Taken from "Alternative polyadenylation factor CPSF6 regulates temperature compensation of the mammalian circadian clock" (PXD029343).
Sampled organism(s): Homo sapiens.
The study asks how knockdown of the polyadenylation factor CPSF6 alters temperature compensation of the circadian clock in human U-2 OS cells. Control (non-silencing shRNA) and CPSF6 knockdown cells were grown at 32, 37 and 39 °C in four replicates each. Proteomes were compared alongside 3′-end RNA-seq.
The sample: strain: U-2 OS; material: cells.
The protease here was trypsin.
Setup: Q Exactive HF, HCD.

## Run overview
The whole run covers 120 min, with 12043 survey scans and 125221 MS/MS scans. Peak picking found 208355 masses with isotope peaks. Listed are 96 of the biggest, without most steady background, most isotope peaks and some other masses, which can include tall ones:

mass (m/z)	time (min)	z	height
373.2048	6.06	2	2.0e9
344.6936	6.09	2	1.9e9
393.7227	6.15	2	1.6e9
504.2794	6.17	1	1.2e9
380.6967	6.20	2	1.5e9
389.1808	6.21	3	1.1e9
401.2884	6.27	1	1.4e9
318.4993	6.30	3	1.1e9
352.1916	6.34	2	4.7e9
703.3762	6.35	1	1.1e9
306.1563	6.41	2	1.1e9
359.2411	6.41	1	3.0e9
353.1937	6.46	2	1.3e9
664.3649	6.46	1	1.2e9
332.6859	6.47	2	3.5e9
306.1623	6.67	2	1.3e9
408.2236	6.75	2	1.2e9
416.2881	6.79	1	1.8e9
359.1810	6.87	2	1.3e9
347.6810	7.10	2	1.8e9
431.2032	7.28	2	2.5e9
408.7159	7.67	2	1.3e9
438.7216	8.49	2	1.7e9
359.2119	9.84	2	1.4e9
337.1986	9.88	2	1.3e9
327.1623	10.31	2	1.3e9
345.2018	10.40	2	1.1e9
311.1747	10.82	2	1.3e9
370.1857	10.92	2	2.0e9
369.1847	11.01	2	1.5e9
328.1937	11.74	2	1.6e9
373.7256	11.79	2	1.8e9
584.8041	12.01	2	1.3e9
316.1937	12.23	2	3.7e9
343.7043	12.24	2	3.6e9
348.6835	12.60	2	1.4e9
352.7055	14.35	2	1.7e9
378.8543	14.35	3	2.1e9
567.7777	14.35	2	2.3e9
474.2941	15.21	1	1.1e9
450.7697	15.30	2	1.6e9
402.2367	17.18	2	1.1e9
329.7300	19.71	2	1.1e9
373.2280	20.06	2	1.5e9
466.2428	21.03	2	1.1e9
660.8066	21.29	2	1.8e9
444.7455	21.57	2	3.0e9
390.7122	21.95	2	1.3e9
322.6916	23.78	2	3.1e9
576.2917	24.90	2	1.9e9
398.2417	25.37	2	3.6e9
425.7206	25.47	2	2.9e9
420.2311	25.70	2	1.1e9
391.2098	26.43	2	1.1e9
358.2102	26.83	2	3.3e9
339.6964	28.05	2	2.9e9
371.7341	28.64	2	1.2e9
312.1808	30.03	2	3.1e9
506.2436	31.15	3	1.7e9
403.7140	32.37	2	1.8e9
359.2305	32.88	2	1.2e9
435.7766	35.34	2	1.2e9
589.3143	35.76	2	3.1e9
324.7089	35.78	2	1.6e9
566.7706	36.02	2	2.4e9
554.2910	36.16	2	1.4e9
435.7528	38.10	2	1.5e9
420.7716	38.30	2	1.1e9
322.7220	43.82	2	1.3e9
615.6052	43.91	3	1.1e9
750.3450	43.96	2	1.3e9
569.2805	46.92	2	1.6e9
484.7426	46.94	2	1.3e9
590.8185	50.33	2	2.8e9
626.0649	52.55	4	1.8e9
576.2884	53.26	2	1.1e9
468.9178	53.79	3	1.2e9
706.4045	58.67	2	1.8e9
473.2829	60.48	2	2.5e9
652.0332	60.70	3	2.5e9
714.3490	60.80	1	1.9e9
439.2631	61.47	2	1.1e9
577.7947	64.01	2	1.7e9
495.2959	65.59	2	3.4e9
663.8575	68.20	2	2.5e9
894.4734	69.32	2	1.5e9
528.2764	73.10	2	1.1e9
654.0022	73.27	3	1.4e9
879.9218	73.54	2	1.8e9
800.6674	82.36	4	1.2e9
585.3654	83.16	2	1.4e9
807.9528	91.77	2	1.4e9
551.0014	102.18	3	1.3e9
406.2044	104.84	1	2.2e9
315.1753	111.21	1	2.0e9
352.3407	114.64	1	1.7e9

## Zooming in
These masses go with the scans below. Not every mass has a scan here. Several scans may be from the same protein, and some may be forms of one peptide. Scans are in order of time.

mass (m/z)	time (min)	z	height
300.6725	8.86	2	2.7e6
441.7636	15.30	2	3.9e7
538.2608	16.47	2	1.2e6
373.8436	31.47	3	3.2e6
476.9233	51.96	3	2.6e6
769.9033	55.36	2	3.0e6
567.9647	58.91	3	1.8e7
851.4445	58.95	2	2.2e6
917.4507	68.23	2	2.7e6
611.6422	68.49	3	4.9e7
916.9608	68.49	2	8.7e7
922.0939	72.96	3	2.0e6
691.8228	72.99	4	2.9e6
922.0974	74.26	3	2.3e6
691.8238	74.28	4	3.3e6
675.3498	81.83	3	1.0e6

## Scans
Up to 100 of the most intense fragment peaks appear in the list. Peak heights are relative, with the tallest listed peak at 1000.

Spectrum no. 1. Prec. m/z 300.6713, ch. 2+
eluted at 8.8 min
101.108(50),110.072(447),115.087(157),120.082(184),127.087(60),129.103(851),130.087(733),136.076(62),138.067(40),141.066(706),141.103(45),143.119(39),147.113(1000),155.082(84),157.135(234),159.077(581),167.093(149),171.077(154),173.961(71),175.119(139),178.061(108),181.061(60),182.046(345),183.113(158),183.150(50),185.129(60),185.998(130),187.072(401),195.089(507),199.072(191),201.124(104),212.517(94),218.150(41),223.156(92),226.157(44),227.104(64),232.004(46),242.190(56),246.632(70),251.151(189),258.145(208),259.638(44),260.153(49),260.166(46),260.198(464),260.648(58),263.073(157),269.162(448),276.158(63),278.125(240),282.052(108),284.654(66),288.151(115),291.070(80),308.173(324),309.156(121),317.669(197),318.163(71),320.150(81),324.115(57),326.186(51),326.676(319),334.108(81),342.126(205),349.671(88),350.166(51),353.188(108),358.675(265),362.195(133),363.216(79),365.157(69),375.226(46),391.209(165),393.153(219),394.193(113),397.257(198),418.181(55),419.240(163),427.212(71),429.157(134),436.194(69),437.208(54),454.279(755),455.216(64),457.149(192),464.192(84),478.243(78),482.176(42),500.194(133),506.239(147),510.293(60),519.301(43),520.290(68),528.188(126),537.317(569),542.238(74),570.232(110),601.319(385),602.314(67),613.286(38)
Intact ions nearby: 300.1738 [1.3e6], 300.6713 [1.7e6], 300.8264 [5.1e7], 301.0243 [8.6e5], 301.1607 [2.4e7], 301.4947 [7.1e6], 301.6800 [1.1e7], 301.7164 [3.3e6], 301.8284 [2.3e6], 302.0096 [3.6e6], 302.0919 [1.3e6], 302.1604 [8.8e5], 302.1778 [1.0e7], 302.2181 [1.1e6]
Possible peptides: unknown

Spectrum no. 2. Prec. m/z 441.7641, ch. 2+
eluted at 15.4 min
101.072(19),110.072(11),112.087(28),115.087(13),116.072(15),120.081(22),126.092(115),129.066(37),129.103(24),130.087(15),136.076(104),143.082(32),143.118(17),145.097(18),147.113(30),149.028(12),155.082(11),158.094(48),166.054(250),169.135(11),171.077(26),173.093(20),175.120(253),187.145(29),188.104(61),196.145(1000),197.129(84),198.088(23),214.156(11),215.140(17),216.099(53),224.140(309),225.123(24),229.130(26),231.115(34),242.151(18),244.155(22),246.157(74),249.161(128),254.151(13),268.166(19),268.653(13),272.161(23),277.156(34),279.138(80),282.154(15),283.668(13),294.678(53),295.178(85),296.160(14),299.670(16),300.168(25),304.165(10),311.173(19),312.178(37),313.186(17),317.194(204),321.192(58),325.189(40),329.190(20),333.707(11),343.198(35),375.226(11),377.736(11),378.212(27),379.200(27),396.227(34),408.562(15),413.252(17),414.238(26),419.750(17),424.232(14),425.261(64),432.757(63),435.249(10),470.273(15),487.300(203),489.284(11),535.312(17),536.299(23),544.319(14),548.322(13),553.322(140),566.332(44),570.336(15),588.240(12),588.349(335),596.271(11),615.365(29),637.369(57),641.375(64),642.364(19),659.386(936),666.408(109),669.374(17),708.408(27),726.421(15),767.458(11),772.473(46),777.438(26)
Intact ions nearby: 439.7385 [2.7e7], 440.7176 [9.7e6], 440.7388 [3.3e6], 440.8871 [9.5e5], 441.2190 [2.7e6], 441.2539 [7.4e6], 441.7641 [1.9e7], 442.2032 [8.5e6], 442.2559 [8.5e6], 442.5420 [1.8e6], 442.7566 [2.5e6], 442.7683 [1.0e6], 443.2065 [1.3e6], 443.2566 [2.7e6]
Possible peptides: {"LQLNPAAR": "tentative, 50%", "QLLNPAAR": "doubtful, 10%", "another sequence or form": "tentative, 40%"}
Peak annotations, taking the likeliest candidate: y1 (175.120), y2 (246.157), y3 (317.194), y6 (641.375), y6²⁺ (321.192), b2 (242.151), b5 (566.332), b6 (637.369), b7 (708.408), y1-NH3 (158.094), y2-NH3 (229.130), y3-NH3 (300.168), b2-H2O (224.140), b2-NH3 (225.123), b5-H2O (548.322), a2 (214.156), precursor-H2O²⁺ (432.757), internal LNP (325.189), internal LNPA (396.227), imm(Q) (101.072), imm(R-NH3) (112.087)
Likely co-fragmented peptide: NTLQLHR [z=2] - b2 (216.099), y2 (312.178), y3 (425.261), y4 (553.322), y5 (666.408), y6 (767.458)

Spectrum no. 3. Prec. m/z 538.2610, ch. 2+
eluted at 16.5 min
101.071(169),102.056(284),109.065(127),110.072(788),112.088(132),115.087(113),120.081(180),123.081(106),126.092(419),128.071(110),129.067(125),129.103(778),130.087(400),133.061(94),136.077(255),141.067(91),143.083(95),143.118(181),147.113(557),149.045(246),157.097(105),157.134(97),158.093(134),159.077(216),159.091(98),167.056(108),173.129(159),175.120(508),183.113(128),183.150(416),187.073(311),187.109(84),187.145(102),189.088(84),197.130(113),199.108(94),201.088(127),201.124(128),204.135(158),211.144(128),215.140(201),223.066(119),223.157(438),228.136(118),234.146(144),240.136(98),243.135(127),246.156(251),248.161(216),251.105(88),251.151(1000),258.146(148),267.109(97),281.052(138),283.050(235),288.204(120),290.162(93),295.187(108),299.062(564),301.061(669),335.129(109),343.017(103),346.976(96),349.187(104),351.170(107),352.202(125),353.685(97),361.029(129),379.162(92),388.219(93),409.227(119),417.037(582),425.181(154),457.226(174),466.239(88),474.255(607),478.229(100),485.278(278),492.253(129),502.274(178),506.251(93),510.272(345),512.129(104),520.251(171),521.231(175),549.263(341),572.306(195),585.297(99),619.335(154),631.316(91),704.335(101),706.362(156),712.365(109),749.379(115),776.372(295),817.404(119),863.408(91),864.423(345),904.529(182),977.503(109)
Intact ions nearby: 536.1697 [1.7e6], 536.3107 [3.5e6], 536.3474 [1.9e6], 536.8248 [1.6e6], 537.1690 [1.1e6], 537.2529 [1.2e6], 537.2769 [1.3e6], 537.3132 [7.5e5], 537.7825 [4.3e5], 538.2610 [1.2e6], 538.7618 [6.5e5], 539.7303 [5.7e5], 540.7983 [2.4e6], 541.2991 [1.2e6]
Possible peptides: {"GELGM[Oxidation]SPPGSK": "fairly confident, 90%"}
Peak annotations: y1 (147.113), y2 (234.146), y4 (388.219), y5 (485.278), y5²⁺ (243.135), y6 (572.306), y8 (776.372), b2 (187.073), y1-H2O (129.103), y1-NH3 (130.087), y7-H2O²⁺ (351.170), y8-CH4SO (712.365), a2 (159.077), imm(E) (102.056)

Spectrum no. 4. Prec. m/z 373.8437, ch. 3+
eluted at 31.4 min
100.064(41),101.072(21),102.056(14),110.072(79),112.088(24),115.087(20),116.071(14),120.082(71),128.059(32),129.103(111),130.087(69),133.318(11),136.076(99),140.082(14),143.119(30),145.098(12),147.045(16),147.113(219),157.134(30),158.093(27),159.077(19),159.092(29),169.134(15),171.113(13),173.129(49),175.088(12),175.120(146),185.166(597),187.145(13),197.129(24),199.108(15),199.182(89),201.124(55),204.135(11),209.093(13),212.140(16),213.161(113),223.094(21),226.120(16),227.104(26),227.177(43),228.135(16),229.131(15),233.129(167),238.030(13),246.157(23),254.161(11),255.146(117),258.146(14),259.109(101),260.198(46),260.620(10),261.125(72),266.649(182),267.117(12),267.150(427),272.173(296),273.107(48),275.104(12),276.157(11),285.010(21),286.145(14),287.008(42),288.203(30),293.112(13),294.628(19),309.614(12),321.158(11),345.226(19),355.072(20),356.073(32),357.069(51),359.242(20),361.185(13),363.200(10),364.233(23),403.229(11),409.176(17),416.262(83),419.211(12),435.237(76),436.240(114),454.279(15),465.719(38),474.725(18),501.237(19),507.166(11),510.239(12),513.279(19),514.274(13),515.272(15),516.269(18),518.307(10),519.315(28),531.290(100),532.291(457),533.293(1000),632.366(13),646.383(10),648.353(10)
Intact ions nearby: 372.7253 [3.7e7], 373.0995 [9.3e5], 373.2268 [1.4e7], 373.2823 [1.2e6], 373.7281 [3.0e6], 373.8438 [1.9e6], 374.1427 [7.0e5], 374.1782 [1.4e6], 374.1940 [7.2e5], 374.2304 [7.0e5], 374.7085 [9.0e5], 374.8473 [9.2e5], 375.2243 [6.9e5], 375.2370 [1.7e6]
Possible peptides: unassigned

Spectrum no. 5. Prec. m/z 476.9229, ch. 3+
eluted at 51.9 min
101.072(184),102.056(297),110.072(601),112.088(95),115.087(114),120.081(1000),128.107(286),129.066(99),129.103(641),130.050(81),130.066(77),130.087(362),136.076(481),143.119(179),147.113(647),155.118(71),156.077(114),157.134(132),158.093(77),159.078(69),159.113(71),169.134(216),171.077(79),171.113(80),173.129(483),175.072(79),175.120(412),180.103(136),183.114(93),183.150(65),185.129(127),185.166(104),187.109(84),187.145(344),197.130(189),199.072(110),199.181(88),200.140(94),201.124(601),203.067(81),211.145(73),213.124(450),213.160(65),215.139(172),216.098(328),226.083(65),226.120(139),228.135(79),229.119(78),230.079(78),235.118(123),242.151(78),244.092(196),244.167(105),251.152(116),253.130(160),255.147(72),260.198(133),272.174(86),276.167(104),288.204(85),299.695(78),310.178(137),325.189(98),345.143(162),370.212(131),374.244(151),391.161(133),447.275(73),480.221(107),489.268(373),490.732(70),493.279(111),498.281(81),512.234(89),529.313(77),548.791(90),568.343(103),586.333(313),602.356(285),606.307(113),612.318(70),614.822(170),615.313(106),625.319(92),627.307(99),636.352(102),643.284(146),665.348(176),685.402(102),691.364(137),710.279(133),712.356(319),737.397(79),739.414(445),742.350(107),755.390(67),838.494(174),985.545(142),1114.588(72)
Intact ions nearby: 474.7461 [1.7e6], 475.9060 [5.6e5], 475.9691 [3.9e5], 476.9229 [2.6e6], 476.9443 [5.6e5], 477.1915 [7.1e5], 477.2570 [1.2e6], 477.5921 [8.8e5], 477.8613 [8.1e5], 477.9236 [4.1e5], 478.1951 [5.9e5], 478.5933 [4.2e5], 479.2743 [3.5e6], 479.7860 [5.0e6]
Possible peptides: {"VTNEFVHIN[Deamidated]NLK": "fairly confident, 90%", "VTNEFVHINN[Deamidated]LK": "doubtful, 5%"}
Peak annotations, taking the likeliest candidate: y1 (147.113), y2 (260.198), y3 (374.244), y4 (489.268), y5 (602.356), y6 (739.414), y6²⁺ (370.212), y7 (838.494), y8 (985.545), y8²⁺ (493.279), y9 (1114.588), y10²⁺ (614.822), y11²⁺ (665.348), b2 (201.124), y1-H2O (129.103), y1-NH3 (130.087), y9-H2O²⁺ (548.791), y10-NH3²⁺ (606.307), b2-H2O (183.114), a2 (173.129), internal TNE (345.143), internal NEF (391.161), internal HIN[Deamidated]N (480.221), imm(E) (102.056), imm(H) (110.072), imm(F) (120.081)

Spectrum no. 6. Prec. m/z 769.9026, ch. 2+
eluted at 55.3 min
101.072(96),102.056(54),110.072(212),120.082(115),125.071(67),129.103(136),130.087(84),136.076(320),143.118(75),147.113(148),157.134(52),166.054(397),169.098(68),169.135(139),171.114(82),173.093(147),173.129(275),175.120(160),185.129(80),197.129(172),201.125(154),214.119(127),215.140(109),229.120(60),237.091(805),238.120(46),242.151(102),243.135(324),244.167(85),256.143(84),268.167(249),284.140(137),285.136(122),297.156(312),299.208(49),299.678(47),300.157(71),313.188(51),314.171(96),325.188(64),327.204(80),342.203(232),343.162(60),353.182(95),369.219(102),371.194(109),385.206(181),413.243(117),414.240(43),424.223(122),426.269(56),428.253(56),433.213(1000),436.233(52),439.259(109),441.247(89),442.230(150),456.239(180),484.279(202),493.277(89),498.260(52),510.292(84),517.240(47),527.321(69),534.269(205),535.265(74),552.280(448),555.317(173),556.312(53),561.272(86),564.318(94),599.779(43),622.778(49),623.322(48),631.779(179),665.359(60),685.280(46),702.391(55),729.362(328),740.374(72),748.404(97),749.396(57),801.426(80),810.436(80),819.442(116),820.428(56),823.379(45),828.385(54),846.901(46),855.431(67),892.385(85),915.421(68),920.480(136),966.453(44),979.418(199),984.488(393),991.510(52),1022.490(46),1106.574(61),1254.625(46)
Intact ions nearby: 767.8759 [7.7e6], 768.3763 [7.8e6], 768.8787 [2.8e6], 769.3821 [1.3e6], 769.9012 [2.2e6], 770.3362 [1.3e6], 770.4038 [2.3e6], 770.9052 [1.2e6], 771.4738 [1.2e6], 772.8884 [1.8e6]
Possible peptides: {"LEVAAAPGTPAQPVAM[Oxidation]": "confident, 99%"}
Peak annotations: y1 (166.054), y2 (237.091), y4 (433.213), y5 (561.272), y7 (729.362), y10 (984.488), b2 (243.135), b3 (342.203), b4 (413.243), b5 (484.279), b6 (555.317), b9 (810.436), y2-CH4SO (173.093), y7-CH4SO (665.359), y10-CH4SO (920.480), a2 (215.140), a6 (527.321), internal AAA (214.119), internal VAA (242.151), internal PVA (268.167), internal PAQ (297.156), internal EVA (300.157), internal VAAA (313.188), internal QPV (325.188), internal PGTP (353.182), internal EVAA (371.194), internal PGTPA (424.223), internal PAQPV (493.277), internal PGTPAQ (552.280), internal PAQPVA (564.318), imm(Q) (101.072), imm(E) (102.056)

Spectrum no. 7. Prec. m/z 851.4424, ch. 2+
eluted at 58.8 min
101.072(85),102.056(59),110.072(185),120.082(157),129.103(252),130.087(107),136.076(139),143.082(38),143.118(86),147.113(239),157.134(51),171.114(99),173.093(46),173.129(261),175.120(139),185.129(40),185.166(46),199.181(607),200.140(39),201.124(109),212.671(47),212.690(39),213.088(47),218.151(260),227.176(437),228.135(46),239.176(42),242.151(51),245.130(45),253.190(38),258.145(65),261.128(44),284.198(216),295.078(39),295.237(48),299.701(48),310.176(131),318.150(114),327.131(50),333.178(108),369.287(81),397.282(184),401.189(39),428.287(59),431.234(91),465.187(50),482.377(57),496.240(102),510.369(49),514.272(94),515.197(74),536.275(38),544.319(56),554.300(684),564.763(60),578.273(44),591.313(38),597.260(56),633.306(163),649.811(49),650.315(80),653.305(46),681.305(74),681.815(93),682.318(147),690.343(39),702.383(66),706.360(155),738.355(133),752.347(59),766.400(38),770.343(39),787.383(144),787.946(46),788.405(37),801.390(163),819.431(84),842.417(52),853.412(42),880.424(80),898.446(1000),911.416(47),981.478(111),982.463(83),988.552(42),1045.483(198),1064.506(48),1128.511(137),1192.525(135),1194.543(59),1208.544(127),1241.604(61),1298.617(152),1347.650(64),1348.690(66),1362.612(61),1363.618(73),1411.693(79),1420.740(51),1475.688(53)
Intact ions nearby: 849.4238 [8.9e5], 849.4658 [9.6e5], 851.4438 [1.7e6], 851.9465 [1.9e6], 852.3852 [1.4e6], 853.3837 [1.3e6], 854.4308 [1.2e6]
Possible peptides: {"LILGLM[Oxidation]M[Oxidation]PPAHYDAK": "confident, 99%"}
Peak annotations: y1 (147.113), y2 (218.151), y3 (333.178), y4 (496.240), y5 (633.306), y7 (801.390), y8 (898.446), y9 (1045.483), y10 (1192.525), y11²⁺ (653.305), y12 (1362.612), y12²⁺ (681.815), y13 (1475.688), y13²⁺ (738.355), b2 (227.176), b4 (397.282), b5 (510.369), y1-H2O (129.103), y1-NH3 (130.087), y2-H2O (200.140), y2-NH3 (201.124), y8-H2O (880.424), y9-CH4SO (981.478), y11-CH4SO (1241.604), y12-CH4SO (1298.617), y13-CH4SO²⁺ (706.360), b13-CH4SO (1420.740), a2 (199.181), a4 (369.287), internal LG-CO (143.118), internal LG (171.114), internal LM[Oxidation] (261.128), internal ILG (284.198), internal M[Oxidation]M[Oxidation] (295.078), internal GLM[Oxidation] (318.150), internal LGLM[Oxidation] (431.234), internal GLM[Oxidation]M[Oxidation] (465.187), internal PPAHYD (681.305), imm(H) (110.072), imm(Y) (136.076), y12²⁺+i (682.318), y12+i (1363.618)

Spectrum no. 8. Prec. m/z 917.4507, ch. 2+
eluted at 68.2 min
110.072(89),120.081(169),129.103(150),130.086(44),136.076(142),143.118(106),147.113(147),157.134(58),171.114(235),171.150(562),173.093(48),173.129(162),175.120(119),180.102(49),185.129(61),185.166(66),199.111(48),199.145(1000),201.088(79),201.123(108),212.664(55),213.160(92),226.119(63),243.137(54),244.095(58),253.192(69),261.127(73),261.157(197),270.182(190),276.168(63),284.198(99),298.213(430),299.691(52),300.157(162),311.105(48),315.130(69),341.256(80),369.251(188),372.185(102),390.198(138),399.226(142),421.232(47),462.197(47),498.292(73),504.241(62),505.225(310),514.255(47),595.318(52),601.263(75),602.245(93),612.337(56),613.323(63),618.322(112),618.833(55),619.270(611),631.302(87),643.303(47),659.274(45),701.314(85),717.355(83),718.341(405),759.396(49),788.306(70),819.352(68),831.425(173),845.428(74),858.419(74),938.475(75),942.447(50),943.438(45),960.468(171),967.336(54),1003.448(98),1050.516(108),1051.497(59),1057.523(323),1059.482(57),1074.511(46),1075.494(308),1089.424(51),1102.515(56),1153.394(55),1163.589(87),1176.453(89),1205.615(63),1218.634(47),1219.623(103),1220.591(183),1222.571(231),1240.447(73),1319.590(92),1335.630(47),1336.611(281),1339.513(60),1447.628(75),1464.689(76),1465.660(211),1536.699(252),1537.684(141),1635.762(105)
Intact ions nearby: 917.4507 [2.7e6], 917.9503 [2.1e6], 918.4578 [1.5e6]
Possible peptides: {"VVVAENFDEIVNN[Deamidated]ENK": "fairly confident, 90%", "VVVAENFDEIVN[Deamidated]NENK": "doubtful, 5%"}
Peak annotations, taking the likeliest candidate: y1 (147.113), y2 (261.157), y3 (390.198), y4 (505.225), y5 (619.270), y6 (718.341), y7 (831.425), y8 (960.468), y9 (1075.494), y10 (1222.571), y11 (1336.611), y12 (1465.660), y13 (1536.699), y14 (1635.762), b2 (199.145), b3 (298.213), b4 (369.251), b5 (498.292), b6 (612.337), b7 (759.396), y1-H2O (129.103), y1-NH3 (130.086), y3-H2O (372.185), y5-H2O (601.263), y5-NH3 (602.245), y6-NH3 (701.314), y8-H2O (942.447), y8-NH3 (943.438), y11-NH3 (1319.590), y12-H2O (1447.628), b6-NH3 (595.318), a2 (171.150), a4 (341.256), internal VA-CO (143.118), internal VA (171.114), internal AE-CO (173.093), internal IV-CO (185.166), internal AE (201.088), internal IV (213.160), internal EI (243.137), internal EN (244.095), internal VVA (270.182), internal VAE (300.157), internal AEN (315.130), internal VVAE (399.226), internal AENF (462.197), imm(F) (120.081)

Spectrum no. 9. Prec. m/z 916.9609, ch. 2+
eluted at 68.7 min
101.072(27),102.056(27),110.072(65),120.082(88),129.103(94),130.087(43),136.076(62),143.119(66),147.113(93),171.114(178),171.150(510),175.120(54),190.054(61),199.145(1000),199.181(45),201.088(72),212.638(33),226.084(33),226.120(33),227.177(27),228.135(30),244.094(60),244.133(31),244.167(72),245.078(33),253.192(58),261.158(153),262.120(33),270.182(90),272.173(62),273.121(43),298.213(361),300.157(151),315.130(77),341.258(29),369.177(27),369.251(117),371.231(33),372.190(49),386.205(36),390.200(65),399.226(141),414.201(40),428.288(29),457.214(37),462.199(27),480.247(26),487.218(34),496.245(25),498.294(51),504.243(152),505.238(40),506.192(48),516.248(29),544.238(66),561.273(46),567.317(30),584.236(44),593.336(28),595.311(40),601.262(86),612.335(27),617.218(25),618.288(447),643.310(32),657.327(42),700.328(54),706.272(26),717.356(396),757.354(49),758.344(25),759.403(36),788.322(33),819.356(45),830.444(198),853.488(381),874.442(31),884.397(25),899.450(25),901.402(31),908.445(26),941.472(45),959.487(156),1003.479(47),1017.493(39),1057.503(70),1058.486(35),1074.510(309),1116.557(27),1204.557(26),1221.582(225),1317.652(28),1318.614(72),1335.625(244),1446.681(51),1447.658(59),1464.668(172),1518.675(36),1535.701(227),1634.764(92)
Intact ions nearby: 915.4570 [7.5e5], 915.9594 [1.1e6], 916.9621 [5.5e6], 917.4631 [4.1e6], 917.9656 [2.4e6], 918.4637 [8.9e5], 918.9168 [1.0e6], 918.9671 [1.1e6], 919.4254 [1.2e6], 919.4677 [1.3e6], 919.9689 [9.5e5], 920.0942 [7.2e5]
Against scan 8, the neutral mass is about 0.98 Da lighter. Shared peaks include that scan's b3, b4, b5, b6, b7, y1, y2 and y3. Moved by the same mass: scan 8's y4 to 504.243, y5 to 618.288, y6 to 717.356, y7 to 830.444, y8 to 959.487.
Possible peptides: {"VVVAENFDEIVNNENK": "confident, 99%"}
Peak annotations: y1 (147.113), y2 (261.158), y3 (390.200), y4 (504.243), y5 (618.288), y6 (717.356), y7 (830.444), y8 (959.487), y8²⁺ (480.247), y9 (1074.510), y10 (1221.582), y11 (1335.625), y12 (1464.668), y13 (1535.701), y14 (1634.764), b2 (199.145), b3 (298.213), b4 (369.251), b5 (498.294), b6 (612.335), b7 (759.403), b8 (874.442), b9 (1003.479), b10 (1116.557), y1-H2O (129.103), y1-NH3 (130.087), y2-NH3 (244.133), y3-H2O (372.190), y4-NH3 (487.218), y5-NH3 (601.262), y6-NH3 (700.328), y8-H2O (941.472), y10-NH3 (1204.557), y13-NH3 (1518.675), b6-NH3 (595.311), a2 (171.150), a4 (341.258), precursor-NH3²⁺ (908.445), internal VA-CO (143.119), internal VA (171.114), internal AE (201.088), internal EN-H2O (226.084), internal EN (244.094), internal DE (245.078), internal NF (262.120), internal VVA (270.182), internal VAE (300.157), internal AEN (315.130), internal VVAE (399.226), internal VAEN (414.201), internal AENF (462.199), internal ENFD (506.192), imm(E) (102.056), imm(F) (120.082)

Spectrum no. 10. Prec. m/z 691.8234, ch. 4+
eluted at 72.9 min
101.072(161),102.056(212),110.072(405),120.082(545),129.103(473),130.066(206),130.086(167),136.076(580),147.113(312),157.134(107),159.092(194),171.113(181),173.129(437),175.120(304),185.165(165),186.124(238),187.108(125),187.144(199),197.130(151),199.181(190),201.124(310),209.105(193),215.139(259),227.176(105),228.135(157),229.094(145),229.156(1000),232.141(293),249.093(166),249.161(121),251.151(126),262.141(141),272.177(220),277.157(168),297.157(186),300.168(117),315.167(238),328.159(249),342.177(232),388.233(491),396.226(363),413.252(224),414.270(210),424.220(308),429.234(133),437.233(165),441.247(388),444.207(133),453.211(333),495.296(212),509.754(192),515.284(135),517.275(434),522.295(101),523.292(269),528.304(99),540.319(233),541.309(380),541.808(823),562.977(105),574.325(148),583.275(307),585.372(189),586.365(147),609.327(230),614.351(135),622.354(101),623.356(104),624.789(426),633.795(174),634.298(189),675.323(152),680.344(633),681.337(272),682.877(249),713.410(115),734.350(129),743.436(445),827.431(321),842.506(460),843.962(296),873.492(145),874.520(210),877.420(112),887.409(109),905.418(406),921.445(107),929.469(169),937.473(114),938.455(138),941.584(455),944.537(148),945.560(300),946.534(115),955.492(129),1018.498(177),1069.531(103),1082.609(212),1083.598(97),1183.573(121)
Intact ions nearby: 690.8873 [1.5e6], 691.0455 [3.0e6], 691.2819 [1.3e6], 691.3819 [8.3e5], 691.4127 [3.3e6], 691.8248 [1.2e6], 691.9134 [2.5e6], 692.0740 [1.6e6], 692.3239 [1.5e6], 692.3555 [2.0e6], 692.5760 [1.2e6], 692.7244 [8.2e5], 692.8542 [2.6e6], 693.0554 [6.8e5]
Possible peptides: {"HAHLTDTEIM[Oxidation]TLVDETNM[Oxidation]YEGVGR": "fairly confident, 90%"}
Peak annotations: y1 (175.120), y2 (232.141), y4 (388.233), y5 (517.275), y6 (680.344), b2 (209.105), b6 (675.323), b8 (905.418), b8²⁺ (453.211), b9 (1018.498), b9²⁺ (509.754), b10²⁺ (583.275), b11²⁺ (633.795), b8-H2O (887.409), b8-H2O²⁺ (444.207), b11-H2O²⁺ (624.789), b12-H2O²⁺ (681.337), a8 (877.420), internal TLVD (429.234), imm(E) (102.056), imm(H) (110.072), imm(Y) (136.076), b11²⁺+i (634.298)
Likely co-fragmented peptide: SLNNQFASFIDK [z=2] - y1 (147.113), b2 (201.124), y2 (262.141), b3 (315.167), y4 (522.295), y5 (609.327), y7 (827.431), y8 (955.492), y9 (1069.531), y10 (1183.573)

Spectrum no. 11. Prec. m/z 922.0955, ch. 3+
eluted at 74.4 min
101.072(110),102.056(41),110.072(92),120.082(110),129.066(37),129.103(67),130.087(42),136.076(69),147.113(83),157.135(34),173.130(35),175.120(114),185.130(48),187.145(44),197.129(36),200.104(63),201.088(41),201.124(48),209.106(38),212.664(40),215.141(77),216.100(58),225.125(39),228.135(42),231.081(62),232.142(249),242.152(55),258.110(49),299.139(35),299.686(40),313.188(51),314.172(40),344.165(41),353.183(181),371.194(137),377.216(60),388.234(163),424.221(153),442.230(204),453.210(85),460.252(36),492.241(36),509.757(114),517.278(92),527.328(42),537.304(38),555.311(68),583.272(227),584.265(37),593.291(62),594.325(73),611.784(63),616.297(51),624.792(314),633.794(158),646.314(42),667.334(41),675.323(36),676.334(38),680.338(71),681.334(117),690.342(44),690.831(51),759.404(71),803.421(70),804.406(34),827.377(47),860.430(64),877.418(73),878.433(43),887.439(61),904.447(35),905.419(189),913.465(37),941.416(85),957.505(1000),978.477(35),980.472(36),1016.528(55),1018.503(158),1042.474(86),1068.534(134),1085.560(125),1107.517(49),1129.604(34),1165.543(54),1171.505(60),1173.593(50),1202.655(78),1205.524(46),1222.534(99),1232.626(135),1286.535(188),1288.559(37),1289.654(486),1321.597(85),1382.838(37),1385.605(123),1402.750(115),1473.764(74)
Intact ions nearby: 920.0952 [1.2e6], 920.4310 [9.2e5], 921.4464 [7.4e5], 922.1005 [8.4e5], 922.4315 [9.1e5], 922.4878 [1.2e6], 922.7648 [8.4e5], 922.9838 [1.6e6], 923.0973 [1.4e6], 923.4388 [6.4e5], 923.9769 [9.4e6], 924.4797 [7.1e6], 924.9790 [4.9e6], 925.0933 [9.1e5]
Same neutral mass as scan 10, in a different charge state. Shared peaks include scan 10's b9²⁺, b10²⁺, b11²⁺, y1, y2, y4, y5 and y6.
Possible peptides: {"HAHLTDTEIM[Oxidation]TLVDETNM[Oxidation]YEGVGR": "confident, 99%"}
Peak annotations: y1 (175.120), y2 (232.142), y4 (388.234), y5 (517.278), y6 (680.338), y7 (827.377), y8 (941.416), y9 (1042.474), y10 (1171.505), y11 (1286.535), y12 (1385.605), b2 (209.106), b6 (675.323), b8 (905.419), b8²⁺ (453.210), b9 (1018.503), b9²⁺ (509.757), b10 (1165.543), b10²⁺ (583.272), b11²⁺ (633.794), b12²⁺ (690.342), y9-CH4SO (978.477), y10-CH4SO (1107.517), b11-H2O²⁺ (624.792), b12-H2O²⁺ (681.334), a8 (877.418), imm(E) (102.056), imm(H) (110.072), imm(Y) (136.076)

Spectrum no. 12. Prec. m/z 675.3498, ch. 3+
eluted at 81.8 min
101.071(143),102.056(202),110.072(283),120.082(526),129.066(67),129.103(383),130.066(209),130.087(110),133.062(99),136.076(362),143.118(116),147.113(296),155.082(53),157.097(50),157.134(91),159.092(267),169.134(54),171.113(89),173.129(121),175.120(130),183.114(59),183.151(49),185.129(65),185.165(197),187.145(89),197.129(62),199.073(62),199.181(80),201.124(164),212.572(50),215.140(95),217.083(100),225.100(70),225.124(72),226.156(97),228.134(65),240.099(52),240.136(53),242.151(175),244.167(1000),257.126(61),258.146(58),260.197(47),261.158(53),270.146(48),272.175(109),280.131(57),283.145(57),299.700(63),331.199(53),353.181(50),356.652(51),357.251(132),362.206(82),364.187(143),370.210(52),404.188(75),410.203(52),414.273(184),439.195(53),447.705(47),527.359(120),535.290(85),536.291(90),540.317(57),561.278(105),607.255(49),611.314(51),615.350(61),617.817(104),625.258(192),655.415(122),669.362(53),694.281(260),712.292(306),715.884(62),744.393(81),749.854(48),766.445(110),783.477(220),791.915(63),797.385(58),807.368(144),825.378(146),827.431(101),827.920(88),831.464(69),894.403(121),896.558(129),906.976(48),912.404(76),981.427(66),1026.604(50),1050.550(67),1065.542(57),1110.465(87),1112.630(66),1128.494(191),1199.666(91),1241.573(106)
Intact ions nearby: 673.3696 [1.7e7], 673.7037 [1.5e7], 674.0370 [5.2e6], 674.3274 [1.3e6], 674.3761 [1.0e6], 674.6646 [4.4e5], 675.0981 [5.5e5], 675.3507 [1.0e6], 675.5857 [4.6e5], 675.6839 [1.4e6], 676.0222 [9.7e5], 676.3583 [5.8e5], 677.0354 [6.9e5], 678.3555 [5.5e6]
Possible peptides: {"HSVDGESLSSELQQLGLPK": "confident, 99%"}
Peak annotations: y1 (147.113), y2 (244.167), y3 (357.251), y4 (414.273), y5 (527.359), y6 (655.415), y7 (783.477), y8 (896.558), y10 (1112.630), y11 (1199.666), b2 (225.100), b4 (439.195), b6 (625.258), b7 (712.292), b7²⁺ (356.652), b8 (825.378), b9 (912.404), b11 (1128.494), b12 (1241.573), y1-H2O (129.103), y1-NH3 (130.087), y2-H2O (226.156), y7-NH3 (766.445), b6-H2O (607.255), b7-H2O (694.281), b8-H2O (807.368), b8-H2O²⁺ (404.188), b9-H2O (894.403), b9-H2O²⁺ (447.705), b10-H2O (981.427), b11-H2O (1110.465), b15-NH3²⁺ (797.385), internal LG-CO (143.118), internal LG (171.113), internal SL-CO (173.129), internal SL-H2O (183.114), internal ES-H2O (199.073), internal SL (201.124), internal ES (217.083), internal LQ (242.151), internal QQ (257.126), internal LQQ (370.210), imm(Q) (101.071), imm(E) (102.056), imm(H) (110.072)

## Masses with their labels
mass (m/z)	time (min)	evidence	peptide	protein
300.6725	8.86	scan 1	unknown	-
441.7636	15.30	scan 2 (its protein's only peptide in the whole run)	LQLNPAAR (only a guess)	TTC3, if the peptide is right (rests on one peptide)
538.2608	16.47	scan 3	GELGM[Oxidation]SPPGSK	CBX2
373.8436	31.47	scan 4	unknown	-
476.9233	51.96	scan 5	VTNEFVHIN[Deamidated]NLK (site uncertain)	PPP6C
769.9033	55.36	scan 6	LEVAAAPGTPAQPVAM[Oxidation]	COMMD4
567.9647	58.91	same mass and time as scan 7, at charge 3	LILGLM[Oxidation]M[Oxidation]PPAHYDAK	ANXA6
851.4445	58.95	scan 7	LILGLM[Oxidation]M[Oxidation]PPAHYDAK	ANXA6
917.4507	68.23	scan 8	VVVAENFDEIVNN[Deamidated]ENK (site uncertain)	PDIA3
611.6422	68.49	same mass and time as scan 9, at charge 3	VVVAENFDEIVNNENK	PDIA3
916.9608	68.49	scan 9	VVVAENFDEIVNNENK	PDIA3
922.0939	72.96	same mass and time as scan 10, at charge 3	HAHLTDTEIM[Oxidation]TLVDETNM[Oxidation]YEGVGR	PFDN1
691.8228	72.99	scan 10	HAHLTDTEIM[Oxidation]TLVDETNM[Oxidation]YEGVGR	PFDN1
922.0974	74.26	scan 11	HAHLTDTEIM[Oxidation]TLVDETNM[Oxidation]YEGVGR	PFDN1
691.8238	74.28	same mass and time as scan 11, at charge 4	HAHLTDTEIM[Oxidation]TLVDETNM[Oxidation]YEGVGR	PFDN1
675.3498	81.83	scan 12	HSVDGESLSSELQQLGLPK	COMMD4

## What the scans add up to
- Scans 6 and 12: 2 peptides of COMM domain-containing protein 4 (COMMD4, Q9H0A8). These scans cover residues 82-100 and 159-174 of its 199 residues.